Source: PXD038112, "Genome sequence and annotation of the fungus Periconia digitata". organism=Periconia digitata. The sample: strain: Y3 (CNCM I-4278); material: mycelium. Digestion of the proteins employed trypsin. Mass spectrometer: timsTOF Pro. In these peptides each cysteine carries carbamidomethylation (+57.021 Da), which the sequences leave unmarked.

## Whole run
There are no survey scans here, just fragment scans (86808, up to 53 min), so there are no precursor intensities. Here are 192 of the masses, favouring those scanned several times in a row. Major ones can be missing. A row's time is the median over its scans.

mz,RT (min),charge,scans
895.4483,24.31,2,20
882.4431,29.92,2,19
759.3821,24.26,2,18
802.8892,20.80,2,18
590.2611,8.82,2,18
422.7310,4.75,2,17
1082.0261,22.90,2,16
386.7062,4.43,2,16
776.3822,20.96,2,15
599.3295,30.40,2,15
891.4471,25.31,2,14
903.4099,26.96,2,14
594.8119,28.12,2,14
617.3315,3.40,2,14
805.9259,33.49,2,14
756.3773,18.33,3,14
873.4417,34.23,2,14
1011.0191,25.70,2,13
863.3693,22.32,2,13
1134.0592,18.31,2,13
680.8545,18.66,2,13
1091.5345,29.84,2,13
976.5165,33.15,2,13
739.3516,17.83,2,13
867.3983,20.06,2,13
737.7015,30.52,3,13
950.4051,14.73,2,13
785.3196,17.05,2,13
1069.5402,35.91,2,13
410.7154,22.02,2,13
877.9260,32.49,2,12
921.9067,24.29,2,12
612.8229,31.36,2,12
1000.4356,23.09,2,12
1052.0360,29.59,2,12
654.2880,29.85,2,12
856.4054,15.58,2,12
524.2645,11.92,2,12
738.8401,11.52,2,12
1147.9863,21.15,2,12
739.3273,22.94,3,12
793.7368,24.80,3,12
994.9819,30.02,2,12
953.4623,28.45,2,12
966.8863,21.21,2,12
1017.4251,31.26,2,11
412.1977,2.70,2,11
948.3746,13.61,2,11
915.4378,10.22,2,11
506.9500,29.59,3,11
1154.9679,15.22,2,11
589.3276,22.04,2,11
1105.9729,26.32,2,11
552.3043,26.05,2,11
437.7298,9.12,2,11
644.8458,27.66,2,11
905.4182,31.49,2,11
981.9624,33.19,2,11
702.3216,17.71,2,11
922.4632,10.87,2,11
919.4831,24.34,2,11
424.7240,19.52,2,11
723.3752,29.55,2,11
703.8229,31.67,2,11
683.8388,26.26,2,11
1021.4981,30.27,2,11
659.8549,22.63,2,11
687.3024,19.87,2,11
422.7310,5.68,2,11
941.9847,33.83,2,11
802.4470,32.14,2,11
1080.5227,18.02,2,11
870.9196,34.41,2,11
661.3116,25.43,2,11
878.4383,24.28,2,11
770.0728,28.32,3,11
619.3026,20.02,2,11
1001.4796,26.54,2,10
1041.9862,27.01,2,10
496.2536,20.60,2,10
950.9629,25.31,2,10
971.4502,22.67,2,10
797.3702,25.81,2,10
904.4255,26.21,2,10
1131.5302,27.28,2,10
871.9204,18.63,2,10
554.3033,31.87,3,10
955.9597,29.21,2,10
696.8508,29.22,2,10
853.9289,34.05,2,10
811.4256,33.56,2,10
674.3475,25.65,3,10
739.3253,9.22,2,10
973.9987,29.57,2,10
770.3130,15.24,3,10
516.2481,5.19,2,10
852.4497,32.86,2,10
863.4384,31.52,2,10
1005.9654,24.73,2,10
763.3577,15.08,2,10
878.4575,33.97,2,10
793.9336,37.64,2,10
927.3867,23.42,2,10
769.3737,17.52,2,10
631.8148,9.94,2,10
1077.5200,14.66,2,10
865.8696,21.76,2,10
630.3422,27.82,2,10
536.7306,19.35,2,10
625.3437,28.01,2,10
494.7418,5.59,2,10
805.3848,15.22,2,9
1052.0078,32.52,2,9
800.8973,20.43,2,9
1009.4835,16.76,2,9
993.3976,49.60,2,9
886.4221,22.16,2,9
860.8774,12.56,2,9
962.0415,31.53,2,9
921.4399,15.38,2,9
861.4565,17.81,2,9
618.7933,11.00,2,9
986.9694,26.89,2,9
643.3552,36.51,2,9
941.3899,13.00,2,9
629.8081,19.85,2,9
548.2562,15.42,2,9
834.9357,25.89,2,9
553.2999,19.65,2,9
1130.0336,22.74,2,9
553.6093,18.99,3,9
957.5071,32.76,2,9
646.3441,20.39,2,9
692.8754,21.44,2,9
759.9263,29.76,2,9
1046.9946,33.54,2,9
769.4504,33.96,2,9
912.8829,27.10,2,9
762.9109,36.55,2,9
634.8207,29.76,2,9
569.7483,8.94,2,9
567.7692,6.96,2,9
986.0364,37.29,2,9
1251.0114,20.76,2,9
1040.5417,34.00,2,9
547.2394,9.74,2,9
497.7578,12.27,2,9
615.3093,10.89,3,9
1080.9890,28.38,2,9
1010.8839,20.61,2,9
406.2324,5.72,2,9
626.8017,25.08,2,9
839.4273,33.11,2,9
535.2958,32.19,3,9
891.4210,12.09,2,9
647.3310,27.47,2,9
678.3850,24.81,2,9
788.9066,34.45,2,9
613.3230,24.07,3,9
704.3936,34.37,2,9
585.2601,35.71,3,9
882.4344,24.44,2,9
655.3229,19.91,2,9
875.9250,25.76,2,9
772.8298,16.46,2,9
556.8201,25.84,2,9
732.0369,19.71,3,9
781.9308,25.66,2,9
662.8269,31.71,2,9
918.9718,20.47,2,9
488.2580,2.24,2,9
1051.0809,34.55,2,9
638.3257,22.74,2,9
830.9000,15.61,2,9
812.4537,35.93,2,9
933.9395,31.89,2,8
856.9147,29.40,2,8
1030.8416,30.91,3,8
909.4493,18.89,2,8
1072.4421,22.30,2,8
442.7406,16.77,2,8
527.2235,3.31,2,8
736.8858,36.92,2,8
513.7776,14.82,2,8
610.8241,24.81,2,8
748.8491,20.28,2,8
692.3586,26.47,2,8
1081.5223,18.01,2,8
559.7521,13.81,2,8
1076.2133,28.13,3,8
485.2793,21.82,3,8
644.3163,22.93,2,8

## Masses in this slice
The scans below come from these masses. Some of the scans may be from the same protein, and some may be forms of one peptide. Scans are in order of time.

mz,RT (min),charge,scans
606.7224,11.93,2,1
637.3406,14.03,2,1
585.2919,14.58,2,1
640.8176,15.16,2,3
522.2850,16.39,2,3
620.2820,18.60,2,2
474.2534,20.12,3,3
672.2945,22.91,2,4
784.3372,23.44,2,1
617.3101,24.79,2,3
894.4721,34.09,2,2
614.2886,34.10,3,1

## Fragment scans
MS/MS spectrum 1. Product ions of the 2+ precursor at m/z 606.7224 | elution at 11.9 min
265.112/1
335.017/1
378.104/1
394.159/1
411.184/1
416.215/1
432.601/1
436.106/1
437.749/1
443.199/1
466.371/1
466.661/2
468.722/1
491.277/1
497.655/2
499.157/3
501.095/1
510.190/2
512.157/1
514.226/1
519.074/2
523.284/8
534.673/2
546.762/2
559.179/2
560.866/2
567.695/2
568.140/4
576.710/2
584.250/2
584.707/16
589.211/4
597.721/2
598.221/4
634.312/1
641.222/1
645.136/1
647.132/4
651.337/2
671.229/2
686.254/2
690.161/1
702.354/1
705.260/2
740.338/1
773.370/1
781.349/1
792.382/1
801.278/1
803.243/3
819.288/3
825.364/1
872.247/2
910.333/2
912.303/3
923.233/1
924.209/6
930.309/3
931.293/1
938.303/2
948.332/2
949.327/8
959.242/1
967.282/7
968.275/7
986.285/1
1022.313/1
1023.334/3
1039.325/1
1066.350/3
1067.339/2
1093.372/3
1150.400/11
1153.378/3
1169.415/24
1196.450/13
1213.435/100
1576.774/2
Matches:
1. TYEDQYNVK plus an iron(III) ion in place of three protons (+52.911 Da), site not determined (confidence 0.40)
Protein: Mannose-1-phosphate guanyltransferase (PDIGIT_LOCUS3716, A0A9W4UAH5), if the peptide is right
Marked peaks: {"394.159": "b3", "523.284": "y4", "597.721": "p-H2O^2+", "598.221": "p-NH3^2+", "634.312": "y5-NH3", "651.337": "y5", "690.161": "b5", "801.278": "y6-H2O", "819.288": "y6", "930.309": "y7-H2O", "931.293": "y7-NH3", "948.332": "y7", "967.282": "b7", "1066.350": "b8", "1093.372": "y8-H2O"}

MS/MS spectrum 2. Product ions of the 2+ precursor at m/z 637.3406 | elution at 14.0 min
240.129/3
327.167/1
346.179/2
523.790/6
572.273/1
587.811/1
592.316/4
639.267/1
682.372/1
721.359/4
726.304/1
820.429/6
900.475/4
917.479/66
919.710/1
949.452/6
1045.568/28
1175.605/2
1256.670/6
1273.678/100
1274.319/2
Matches:
1. VEKPVEFVGNR (confidence 0.99)
Protein: Mannose-1-phosphate guanyltransferase (PDIGIT_LOCUS3716, A0A9W4UAH5)
Marked peaks: {"346.179": "y3", "587.811": "y10^2+", "592.316": "y5", "682.372": "b6", "721.359": "y6", "820.429": "y7", "917.479": "y8", "1045.568": "y9", "1273.678": "p"}

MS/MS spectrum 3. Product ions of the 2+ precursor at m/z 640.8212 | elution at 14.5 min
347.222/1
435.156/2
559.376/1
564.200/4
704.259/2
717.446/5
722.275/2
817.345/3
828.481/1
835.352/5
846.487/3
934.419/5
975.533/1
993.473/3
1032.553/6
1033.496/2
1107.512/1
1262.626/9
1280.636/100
Matches:
1. [-17.0265]-QHGEEGTIVVTK (confidence 0.99)
Protein: Mannose-1-phosphate guanyltransferase (PDIGIT_LOCUS3716, A0A9W4UAH5)
Marked peaks: {"347.222": "y3", "435.156": "b4", "559.376": "y5", "564.200": "b5", "704.259": "b7-H2O", "717.446": "y7", "722.275": "b7", "817.345": "b8-H2O", "828.481": "y8-H2O", "835.352": "b8", "846.487": "y8", "934.419": "b9", "975.533": "y9", "1032.553": "y10", "1033.496": "b10", "1280.636": "p"}

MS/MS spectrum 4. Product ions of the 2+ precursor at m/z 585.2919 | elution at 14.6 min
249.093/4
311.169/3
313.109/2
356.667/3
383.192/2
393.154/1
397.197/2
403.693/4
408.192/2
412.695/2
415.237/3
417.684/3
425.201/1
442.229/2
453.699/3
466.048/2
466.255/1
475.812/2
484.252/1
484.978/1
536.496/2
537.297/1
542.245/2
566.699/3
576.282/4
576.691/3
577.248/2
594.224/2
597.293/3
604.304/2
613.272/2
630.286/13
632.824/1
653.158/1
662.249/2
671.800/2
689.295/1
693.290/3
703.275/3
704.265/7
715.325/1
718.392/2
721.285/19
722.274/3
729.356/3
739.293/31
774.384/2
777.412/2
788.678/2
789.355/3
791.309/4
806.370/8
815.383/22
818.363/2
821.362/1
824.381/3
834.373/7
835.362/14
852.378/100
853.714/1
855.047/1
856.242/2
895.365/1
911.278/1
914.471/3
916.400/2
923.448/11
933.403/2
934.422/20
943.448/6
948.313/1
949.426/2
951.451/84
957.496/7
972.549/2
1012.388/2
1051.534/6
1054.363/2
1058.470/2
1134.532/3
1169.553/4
Matches:
1. QHGEEGTIVVT (confidence 0.55)
Protein: Mannose-1-phosphate guanyltransferase (PDIGIT_LOCUS3716, A0A9W4UAH5), if the peptide is right
Marked peaks: {"417.684": "b8-H2O^2+", "576.282": "p-H2O^2+", "718.392": "y7", "721.285": "b7-H2O", "722.274": "b7-NH3", "739.293": "b7", "834.373": "b8-H2O", "835.362": "b8-NH3", "852.378": "b8", "934.422": "b9-NH3", "951.451": "b9"}

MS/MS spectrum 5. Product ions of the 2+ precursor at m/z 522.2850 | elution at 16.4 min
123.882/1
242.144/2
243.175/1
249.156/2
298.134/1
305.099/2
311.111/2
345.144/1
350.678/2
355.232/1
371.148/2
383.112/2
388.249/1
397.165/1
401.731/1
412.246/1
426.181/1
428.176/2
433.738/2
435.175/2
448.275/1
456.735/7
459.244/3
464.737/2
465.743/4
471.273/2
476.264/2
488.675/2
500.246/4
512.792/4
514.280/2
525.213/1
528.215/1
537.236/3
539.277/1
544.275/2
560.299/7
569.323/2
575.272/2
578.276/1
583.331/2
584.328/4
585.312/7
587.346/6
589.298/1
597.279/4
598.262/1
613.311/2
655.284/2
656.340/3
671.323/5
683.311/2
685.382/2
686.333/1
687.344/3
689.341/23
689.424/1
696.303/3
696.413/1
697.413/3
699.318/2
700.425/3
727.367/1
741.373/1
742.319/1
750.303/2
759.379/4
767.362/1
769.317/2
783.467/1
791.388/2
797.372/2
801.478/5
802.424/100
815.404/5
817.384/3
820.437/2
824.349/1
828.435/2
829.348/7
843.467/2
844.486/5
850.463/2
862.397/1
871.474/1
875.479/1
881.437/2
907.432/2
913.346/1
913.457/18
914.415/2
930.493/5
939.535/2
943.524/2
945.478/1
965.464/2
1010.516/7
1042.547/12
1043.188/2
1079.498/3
Matches:
1. LQLEENVAK (confidence 0.99)
Protein: DUF3835 domain-containing protein (PDIGIT_LOCUS5266, A0A9W4UA25)
Marked peaks: {"242.144": "b2", "355.232": "b3", "456.735": "y8-H2O^2+", "465.743": "y8^2+", "560.299": "y5", "613.311": "b5", "671.323": "y6-H2O", "689.341": "y6", "727.367": "b6", "802.424": "y7", "913.457": "y8-NH3", "930.493": "y8"}

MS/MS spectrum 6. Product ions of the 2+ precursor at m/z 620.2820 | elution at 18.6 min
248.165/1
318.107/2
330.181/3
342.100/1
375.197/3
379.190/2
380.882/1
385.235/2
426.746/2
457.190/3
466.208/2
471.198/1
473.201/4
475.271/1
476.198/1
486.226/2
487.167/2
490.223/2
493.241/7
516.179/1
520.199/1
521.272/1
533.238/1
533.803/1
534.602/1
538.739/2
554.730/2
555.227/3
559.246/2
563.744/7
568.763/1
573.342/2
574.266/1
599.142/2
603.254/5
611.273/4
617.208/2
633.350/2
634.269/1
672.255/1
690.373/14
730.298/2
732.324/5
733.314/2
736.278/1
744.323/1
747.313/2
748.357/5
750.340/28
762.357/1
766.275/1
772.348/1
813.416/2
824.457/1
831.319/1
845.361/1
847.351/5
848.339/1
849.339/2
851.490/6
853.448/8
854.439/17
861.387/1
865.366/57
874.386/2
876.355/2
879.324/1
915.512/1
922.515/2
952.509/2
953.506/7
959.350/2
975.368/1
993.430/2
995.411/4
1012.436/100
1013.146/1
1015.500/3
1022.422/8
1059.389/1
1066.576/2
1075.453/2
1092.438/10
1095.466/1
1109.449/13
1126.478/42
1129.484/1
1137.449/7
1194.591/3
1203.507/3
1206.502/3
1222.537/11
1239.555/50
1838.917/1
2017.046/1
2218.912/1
Matches:
1. INFDEQNMTK (confidence 0.99)
Protein: E2 ubiquitin-conjugating enzyme (PDIGIT_LOCUS13604, A0A9W4XQZ8)
Marked peaks: {"375.197": "b3", "473.201": "b4-NH3", "490.223": "b4", "493.241": "y4", "520.199": "internal-FDEQ", "554.730": "y9-H2O^2+", "555.227": "y9-NH3^2+", "563.744": "y9^2+", "611.273": "p-H2O^2+", "730.298": "b6-NH3", "732.324": "y6-H2O", "733.314": "y6-NH3", "750.340": "y6", "847.351": "y7-H2O", "848.339": "y7-NH3", "865.366": "y7", "975.368": "b8-NH3", "995.411": "y8-NH3", "1012.436": "y8", "1075.453": "b9-H2O", "1109.449": "y9-NH3", "1126.478": "y9", "1239.555": "p"}

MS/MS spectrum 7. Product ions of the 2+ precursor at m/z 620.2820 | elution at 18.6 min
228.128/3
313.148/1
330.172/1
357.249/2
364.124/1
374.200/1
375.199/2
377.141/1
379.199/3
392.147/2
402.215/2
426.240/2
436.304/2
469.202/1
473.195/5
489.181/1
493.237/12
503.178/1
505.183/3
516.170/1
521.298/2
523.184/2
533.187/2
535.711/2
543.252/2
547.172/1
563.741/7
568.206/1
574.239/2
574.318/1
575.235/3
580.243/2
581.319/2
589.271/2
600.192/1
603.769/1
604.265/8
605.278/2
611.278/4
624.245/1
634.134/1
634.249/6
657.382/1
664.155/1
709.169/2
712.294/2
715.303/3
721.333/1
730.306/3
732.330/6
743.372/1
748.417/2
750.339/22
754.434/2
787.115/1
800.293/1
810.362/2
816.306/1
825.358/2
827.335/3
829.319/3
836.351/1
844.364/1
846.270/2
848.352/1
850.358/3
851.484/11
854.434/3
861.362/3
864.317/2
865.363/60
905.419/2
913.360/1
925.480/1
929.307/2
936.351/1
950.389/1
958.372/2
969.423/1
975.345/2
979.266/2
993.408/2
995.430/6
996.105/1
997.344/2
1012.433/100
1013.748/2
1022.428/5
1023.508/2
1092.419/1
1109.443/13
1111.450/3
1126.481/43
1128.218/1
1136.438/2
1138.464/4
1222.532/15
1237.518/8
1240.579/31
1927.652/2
The same precursor as scan 6 and at about the same time. Shared peaks include scan 6's b3, y4, y6, y7, y8, y9 and y9^2+.
Matches:
1. INFDEQNMTK (confidence 0.99)
Protein: E2 ubiquitin-conjugating enzyme (PDIGIT_LOCUS13604, A0A9W4XQZ8)
Marked peaks: {"228.128": "b2", "375.199": "b3", "377.141": "internal-NFD", "379.199": "y3", "473.195": "b4-NH3", "493.237": "y4", "563.741": "y9^2+", "604.265": "y5-NH3", "611.278": "p-H2O^2+", "730.306": "b6-NH3", "732.330": "y6-H2O", "750.339": "y6", "848.352": "y7-NH3", "861.362": "b7", "865.363": "y7", "1012.433": "y8", "1109.443": "y9-NH3", "1126.481": "y9"}

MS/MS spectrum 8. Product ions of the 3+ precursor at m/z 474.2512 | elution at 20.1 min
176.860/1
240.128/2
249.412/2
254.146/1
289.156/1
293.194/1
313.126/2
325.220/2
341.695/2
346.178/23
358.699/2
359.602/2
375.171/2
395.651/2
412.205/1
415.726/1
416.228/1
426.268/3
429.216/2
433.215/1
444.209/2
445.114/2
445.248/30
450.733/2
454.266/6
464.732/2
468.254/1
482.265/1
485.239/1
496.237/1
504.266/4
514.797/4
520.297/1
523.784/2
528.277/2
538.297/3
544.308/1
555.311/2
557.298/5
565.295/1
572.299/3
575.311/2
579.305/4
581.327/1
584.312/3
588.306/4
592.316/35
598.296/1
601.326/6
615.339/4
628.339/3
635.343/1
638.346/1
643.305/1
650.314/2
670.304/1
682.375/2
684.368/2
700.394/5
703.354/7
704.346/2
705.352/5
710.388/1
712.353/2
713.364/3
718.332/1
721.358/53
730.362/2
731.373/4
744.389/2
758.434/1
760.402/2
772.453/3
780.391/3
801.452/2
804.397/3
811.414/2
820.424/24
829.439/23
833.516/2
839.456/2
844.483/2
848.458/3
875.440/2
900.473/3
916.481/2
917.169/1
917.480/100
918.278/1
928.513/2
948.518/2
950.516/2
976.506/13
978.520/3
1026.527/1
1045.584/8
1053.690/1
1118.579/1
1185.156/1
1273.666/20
Against scan 2, the neutral mass is about 147.07 Da heavier. The peaks in common include scan 2's y3, y5, y6, y7, y8 and y9. Moved by the same mass: scan 2's b6 to 829.439 (b7 here).
Matches:
1. FVEKPVEFVGNR (confidence 0.99)
Protein: Mannose-1-phosphate guanyltransferase (PDIGIT_LOCUS3716, A0A9W4UAH5)
Marked peaks: {"289.156": "y2", "325.220": "internal-KPV", "341.695": "b6-H2O^2+", "346.178": "y3", "445.248": "y4", "450.733": "y8-NH3^2+", "454.266": "internal-VEKP", "468.254": "p-H2O^3+", "538.297": "b9^2+", "572.299": "internal-PVEFV", "579.305": "y10-NH3^2+", "584.312": "b5-NH3", "592.316": "y5", "601.326": "b5", "628.339": "y11-H2O^2+", "682.375": "b6-H2O", "700.394": "b6", "703.354": "y6-H2O", "704.346": "y6-NH3", "721.358": "y6", "811.414": "b7-H2O", "820.424": "y7", "829.439": "b7", "917.480": "y8", "976.506": "b8", "1045.584": "y9", "1273.666": "y11"}

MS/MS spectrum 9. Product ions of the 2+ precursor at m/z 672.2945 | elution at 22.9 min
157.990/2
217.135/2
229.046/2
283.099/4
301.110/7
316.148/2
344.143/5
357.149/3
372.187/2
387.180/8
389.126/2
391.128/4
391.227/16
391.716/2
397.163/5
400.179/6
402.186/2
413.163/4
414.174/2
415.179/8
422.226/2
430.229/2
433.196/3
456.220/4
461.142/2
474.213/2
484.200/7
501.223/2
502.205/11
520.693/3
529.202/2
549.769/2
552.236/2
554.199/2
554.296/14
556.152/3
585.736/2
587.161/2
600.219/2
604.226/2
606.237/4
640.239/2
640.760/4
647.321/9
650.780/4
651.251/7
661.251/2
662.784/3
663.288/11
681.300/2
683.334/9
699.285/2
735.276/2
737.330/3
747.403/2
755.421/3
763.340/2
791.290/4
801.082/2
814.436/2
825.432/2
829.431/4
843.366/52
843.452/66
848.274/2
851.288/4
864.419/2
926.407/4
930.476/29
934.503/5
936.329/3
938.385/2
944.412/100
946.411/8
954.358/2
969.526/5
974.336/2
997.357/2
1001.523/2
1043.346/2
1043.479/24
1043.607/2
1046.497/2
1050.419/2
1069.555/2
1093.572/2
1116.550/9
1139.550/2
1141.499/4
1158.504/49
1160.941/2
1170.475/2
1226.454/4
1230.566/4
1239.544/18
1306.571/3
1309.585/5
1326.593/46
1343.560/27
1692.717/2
Matches:
1. NADVTCEYPFK (confidence 0.99)
Protein: Mannose-1-phosphate guanyltransferase (PDIGIT_LOCUS3716, A0A9W4UAH5)
Marked peaks: {"283.099": "b3-H2O", "301.110": "b3", "316.148": "internal-DVT", "372.187": "a4", "391.128": "internal-TCE", "391.227": "y3", "400.179": "b4", "484.200": "b5-NH3", "501.223": "b5", "554.296": "y4", "661.251": "b6", "663.288": "p-H2O^2+", "683.334": "y5", "843.366": "y6", "926.407": "y7-H2O", "936.329": "b8-NH3", "944.412": "y7", "1043.479": "y8", "1050.419": "b9", "1141.499": "y9-NH3", "1158.504": "y9"}

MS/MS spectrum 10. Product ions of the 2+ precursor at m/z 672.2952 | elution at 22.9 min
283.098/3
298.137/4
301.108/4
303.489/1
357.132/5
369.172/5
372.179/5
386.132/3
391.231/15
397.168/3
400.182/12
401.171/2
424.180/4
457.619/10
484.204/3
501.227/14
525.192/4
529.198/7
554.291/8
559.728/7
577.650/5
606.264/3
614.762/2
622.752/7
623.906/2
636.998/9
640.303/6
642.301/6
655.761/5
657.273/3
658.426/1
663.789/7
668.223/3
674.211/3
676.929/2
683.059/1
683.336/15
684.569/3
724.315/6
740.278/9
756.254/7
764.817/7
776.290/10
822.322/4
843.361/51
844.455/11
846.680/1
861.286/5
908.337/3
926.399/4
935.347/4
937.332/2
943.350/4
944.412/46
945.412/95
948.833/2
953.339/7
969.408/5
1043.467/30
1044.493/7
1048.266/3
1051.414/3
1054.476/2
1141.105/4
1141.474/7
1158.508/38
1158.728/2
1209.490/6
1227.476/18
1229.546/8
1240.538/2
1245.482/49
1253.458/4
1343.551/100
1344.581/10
The same precursor as scan 9 and at about the same time. The peaks in common include scan 9's b5, y3, y4, y5, y6, y7, y8 and y9.
Matches:
1. NADVTCEYPFK (confidence 0.99)
Protein: Mannose-1-phosphate guanyltransferase (PDIGIT_LOCUS3716, A0A9W4UAH5)
Marked peaks: {"283.098": "b3-H2O", "301.108": "b3", "391.231": "y3", "400.182": "b4", "484.204": "b5-NH3", "501.227": "b5", "554.291": "y4", "606.264": "y10-H2O^2+", "663.789": "p-NH3^2+", "683.336": "y5", "843.361": "y6", "926.399": "y7-H2O", "935.347": "b8-H2O", "944.412": "y7", "1043.467": "y8", "1141.474": "y9-NH3", "1158.508": "y9", "1229.546": "y10"}

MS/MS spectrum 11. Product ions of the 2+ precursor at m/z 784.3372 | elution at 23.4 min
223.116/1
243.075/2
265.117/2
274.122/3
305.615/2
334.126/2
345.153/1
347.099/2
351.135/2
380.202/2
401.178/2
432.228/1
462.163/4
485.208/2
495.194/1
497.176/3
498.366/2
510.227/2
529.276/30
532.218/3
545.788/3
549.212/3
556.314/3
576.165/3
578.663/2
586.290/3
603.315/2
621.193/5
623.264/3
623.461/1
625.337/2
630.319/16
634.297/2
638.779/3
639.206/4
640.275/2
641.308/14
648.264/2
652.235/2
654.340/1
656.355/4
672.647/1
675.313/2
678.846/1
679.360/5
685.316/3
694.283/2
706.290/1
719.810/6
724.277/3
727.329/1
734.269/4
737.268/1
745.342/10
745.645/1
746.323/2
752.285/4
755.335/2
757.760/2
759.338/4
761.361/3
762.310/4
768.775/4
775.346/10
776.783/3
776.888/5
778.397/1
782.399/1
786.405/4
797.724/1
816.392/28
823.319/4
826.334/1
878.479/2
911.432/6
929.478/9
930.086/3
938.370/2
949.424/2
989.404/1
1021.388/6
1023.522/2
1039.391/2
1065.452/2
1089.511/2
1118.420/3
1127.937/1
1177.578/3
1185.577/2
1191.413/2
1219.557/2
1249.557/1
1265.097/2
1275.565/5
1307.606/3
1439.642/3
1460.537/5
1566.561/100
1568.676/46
Matches:
1. EYGECLADTPPGMK (confidence 0.99)
Protein: E2 ubiquitin-conjugating enzyme (PDIGIT_LOCUS13604, A0A9W4XQZ8)
Marked peaks: {"265.117": "a2", "347.099": "internal-GEC", "432.228": "y4", "529.276": "y5", "621.193": "b5-H2O", "630.319": "y6", "639.206": "b5", "719.810": "y13^2+", "727.329": "y7-H2O", "734.269": "b6-H2O", "745.342": "y7", "752.285": "b6", "775.346": "p-H2O^2+", "816.392": "y8", "823.319": "b7", "929.478": "y9", "938.370": "b8", "1021.388": "b9-H2O", "1039.391": "b9", "1089.511": "y10", "1118.420": "b10-H2O", "1275.565": "y12"}

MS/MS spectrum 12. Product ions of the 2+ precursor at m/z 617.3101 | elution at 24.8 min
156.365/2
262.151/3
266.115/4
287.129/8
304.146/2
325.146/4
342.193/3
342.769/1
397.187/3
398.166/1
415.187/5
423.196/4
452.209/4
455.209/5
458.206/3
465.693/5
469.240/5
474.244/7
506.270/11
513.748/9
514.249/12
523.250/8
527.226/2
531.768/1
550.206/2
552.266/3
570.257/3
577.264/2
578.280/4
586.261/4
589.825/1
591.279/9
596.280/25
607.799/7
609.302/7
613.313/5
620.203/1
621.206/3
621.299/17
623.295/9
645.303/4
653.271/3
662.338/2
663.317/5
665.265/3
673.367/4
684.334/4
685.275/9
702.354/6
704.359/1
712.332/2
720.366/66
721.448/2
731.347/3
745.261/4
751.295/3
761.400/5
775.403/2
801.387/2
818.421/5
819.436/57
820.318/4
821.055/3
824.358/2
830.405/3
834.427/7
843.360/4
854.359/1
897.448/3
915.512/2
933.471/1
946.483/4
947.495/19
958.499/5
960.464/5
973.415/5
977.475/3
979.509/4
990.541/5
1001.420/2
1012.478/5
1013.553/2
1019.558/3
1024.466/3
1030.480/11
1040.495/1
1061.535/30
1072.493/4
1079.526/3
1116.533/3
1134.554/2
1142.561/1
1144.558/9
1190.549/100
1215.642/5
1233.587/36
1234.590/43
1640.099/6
Matches:
1. TANQVVDMISR (confidence 0.99)
Protein: DUF3835 domain-containing protein (PDIGIT_LOCUS5266, A0A9W4UA25)
Marked peaks: {"262.151": "y2", "287.129": "b3", "397.187": "b4-H2O", "398.166": "b4-NH3", "415.187": "b4", "474.244": "y8^2+", "506.270": "y4", "621.299": "y5", "702.354": "y6-H2O", "720.366": "y6", "819.436": "y7", "947.495": "y8", "1061.535": "y9"}

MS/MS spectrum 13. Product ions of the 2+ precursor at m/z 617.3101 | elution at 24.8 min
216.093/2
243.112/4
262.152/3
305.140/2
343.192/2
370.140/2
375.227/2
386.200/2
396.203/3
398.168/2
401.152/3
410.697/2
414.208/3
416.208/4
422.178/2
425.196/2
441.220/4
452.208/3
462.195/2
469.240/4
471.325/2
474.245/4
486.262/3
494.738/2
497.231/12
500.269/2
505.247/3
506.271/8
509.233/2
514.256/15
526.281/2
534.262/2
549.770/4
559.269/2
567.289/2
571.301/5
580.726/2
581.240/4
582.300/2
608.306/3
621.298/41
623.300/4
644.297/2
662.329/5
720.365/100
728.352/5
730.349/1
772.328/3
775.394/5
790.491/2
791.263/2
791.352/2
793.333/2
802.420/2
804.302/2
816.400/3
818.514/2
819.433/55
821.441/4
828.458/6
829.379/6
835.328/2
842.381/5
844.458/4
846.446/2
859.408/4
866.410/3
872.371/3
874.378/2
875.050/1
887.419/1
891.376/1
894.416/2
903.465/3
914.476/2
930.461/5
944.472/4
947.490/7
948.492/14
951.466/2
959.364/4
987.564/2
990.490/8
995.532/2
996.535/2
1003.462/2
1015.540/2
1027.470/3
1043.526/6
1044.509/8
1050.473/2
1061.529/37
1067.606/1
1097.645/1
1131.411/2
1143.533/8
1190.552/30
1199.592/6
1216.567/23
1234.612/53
Same precursor as scan 12 and at about the same time. Recurring here: that scan's y2, y4, y5, y6, y7, y8, y8^2+ and y9.
Matches:
1. TANQVVDMISR (confidence 0.99)
Protein: DUF3835 domain-containing protein (PDIGIT_LOCUS5266, A0A9W4UA25)
Marked peaks: {"262.152": "y2", "398.168": "b4-NH3", "474.245": "y8^2+", "486.262": "a5", "497.231": "b5-NH3", "506.271": "y4", "514.256": "b5", "608.306": "p-H2O^2+", "621.298": "y5", "720.365": "y6", "728.352": "b7", "819.433": "y7", "930.461": "y8-NH3", "947.490": "y8", "1043.526": "y9-H2O", "1044.509": "y9-NH3", "1061.529": "y9"}

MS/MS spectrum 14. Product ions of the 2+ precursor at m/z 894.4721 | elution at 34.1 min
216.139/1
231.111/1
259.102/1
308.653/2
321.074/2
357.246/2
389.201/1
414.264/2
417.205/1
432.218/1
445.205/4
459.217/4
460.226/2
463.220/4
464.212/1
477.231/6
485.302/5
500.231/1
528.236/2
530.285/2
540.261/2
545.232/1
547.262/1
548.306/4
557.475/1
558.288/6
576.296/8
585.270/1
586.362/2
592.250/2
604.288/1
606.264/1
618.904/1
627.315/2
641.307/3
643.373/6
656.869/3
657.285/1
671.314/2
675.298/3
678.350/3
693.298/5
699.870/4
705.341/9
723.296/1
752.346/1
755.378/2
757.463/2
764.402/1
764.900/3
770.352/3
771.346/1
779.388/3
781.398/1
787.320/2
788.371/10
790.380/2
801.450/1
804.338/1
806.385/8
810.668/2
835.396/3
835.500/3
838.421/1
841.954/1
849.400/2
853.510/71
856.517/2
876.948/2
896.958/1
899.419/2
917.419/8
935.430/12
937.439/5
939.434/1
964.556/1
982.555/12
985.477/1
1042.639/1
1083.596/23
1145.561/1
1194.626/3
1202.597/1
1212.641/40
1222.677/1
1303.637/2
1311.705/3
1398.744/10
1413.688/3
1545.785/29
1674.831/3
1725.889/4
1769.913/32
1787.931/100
Matches:
1. IEFSVETEPLGTAGPLK (confidence 0.99)
Protein: Mannose-1-phosphate guanyltransferase (PDIGIT_LOCUS3716, A0A9W4UAH5)
Marked peaks: {"357.246": "y3", "414.264": "y4", "459.217": "b4-H2O", "477.231": "b4", "485.302": "y5", "548.306": "a5", "558.288": "b5-H2O", "576.296": "b5", "586.362": "y6", "643.373": "y7", "699.870": "y14^2+", "705.341": "b6", "764.402": "y15-H2O^2+", "764.900": "y15-NH3^2+", "788.371": "b7-H2O", "806.385": "b7", "835.500": "y9-H2O", "853.510": "y9", "917.419": "b8-H2O", "935.430": "b8", "964.556": "y10-H2O", "982.555": "y10", "1083.596": "y11", "1145.561": "b10", "1194.626": "y12-H2O", "1202.597": "b11", "1212.641": "y12", "1303.637": "b12", "1311.705": "y13", "1398.744": "y14", "1413.688": "b14-H2O", "1545.785": "y15", "1674.831": "y16", "1787.931": "p"}

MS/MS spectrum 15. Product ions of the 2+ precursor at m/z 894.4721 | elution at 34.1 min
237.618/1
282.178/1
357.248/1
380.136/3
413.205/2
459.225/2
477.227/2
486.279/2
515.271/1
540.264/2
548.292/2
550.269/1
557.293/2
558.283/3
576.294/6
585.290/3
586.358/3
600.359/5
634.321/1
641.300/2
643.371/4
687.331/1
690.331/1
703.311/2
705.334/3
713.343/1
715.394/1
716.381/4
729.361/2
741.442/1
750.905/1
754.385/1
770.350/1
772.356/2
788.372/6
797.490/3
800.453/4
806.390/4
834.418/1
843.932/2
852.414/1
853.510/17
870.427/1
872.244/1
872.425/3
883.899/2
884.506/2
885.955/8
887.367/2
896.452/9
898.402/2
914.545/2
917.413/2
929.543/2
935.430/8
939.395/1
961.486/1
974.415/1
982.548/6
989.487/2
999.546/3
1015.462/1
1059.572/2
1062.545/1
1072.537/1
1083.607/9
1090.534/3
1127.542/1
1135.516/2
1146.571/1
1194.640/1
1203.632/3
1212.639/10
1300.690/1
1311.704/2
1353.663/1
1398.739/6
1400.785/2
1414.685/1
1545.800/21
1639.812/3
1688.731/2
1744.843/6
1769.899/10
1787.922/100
Same precursor as scan 14 and at about the same time. The peaks in common include that scan's y7, y9, y10, y11, y12, y13, y14 and y15.
Matches:
1. IEFSVETEPLGTAGPLK (confidence 0.99)
Protein: Mannose-1-phosphate guanyltransferase (PDIGIT_LOCUS3716, A0A9W4UAH5)
Marked peaks: {"357.248": "y3", "459.225": "b4-H2O", "477.227": "b4", "558.283": "b5-H2O", "576.294": "b5", "586.358": "y6", "643.371": "y7", "687.331": "b6-H2O", "705.334": "b6", "788.372": "b7-H2O", "806.390": "b7", "853.510": "y9", "885.955": "p-NH3^2+", "917.413": "b8-H2O", "935.430": "b8", "982.548": "y10", "1083.607": "y11", "1127.542": "b10-H2O", "1194.640": "y12-H2O", "1212.639": "y12", "1311.704": "y13", "1398.739": "y14", "1545.800": "y15", "1787.922": "p"}

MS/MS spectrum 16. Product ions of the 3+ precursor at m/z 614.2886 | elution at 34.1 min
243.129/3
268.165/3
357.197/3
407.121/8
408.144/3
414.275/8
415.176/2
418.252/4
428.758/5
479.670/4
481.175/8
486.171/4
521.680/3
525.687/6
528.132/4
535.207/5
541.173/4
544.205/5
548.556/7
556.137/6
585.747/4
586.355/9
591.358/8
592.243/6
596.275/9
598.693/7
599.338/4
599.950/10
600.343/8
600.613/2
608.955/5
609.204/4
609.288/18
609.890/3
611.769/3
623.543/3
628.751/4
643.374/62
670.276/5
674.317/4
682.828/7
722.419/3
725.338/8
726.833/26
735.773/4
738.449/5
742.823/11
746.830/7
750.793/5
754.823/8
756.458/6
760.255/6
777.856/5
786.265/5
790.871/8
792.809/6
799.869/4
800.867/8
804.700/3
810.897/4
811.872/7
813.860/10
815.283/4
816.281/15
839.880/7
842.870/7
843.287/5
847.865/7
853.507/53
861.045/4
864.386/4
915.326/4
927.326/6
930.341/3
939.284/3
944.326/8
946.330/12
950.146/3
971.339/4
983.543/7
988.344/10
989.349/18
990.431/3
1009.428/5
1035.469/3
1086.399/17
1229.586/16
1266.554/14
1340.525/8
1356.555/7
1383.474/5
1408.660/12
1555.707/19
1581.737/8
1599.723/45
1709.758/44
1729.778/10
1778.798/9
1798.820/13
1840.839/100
Compared with scan 14, this peptide measures about 52.91 Da heavier. Recurring here: scan 14's y4, y6, y7 and y9. Moved by the same mass: scan 14's b8 to 988.344, b12 to 1356.555, y10 to 1035.469.
Matches:
1. IEFSVETEPLGTAGPLK + an iron(III) ion in place of three protons (+52.911 Da) (site open) (confidence 0.90)
Protein: Mannose-1-phosphate guanyltransferase (PDIGIT_LOCUS3716, A0A9W4UAH5)
Marked peaks: {"268.165": "internal-PLG", "414.275": "y4", "418.252": "y9-H2O^2+", "586.355": "y6", "643.374": "y7", "682.828": "y13^2+", "738.449": "y8-H2O", "756.458": "y8", "790.871": "y15-H2O^2+", "799.869": "y15^2+", "853.507": "y9", "864.386": "y16^2+", "988.344": "b8", "1035.469": "y10", "1356.555": "b12", "1709.758": "y16-H2O"}

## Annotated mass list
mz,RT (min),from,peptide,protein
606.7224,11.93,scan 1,TYEDQYNVK with an iron(III) ion in place of three protons (+52.911 Da); the site is not settled (only a guess),"Mannose-1-phosphate guanyltransferase (A0A9W4UAH5), if the peptide is right"
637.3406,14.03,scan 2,VEKPVEFVGNR,Mannose-1-phosphate guanyltransferase (A0A9W4UAH5)
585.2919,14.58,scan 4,QHGEEGTIVVT (uncertain),"Mannose-1-phosphate guanyltransferase (A0A9W4UAH5), if the peptide is right"
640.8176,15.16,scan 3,[-17.0265]-QHGEEGTIVVTK,Mannose-1-phosphate guanyltransferase (A0A9W4UAH5)
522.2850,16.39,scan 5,LQLEENVAK,DUF3835 domain-containing protein (A0A9W4UA25)
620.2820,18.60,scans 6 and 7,INFDEQNMTK,E2 ubiquitin-conjugating enzyme (A0A9W4XQZ8)
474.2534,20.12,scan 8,FVEKPVEFVGNR,Mannose-1-phosphate guanyltransferase (A0A9W4UAH5)
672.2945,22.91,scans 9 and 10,NADVTCEYPFK,Mannose-1-phosphate guanyltransferase (A0A9W4UAH5)
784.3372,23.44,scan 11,EYGECLADTPPGMK,E2 ubiquitin-conjugating enzyme (A0A9W4XQZ8)
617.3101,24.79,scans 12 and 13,TANQVVDMISR,DUF3835 domain-containing protein (A0A9W4UA25)
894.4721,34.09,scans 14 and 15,IEFSVETEPLGTAGPLK,Mannose-1-phosphate guanyltransferase (A0A9W4UAH5)
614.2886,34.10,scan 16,IEFSVETEPLGTAGPLK with an iron(III) ion in place of three protons (+52.911 Da) (unlocalised),Mannose-1-phosphate guanyltransferase (A0A9W4UAH5)

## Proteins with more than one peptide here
- Scans 2, 3, 8, 9, 10, 14, 15 and 16: 5 peptides of Mannose-1-phosphate guanyltransferase (PDIGIT_LOCUS3716, A0A9W4UAH5). These scans cover residues 75-91, 108-118, 126-137 and 160-171 of its 364 residues. Scans 1 and 4 may belong here too.
- Scans 5, 12 and 13: 2 peptides of DUF3835 domain-containing protein (PDIGIT_LOCUS5266, A0A9W4UA25). These scans cover residues 17-25 and 88-98 of its 594 residues.
- Scans 6, 7 and 11: 2 peptides of E2 ubiquitin-conjugating enzyme (PDIGIT_LOCUS13604, A0A9W4XQZ8). These scans cover residues 12-35 of its 153 residues.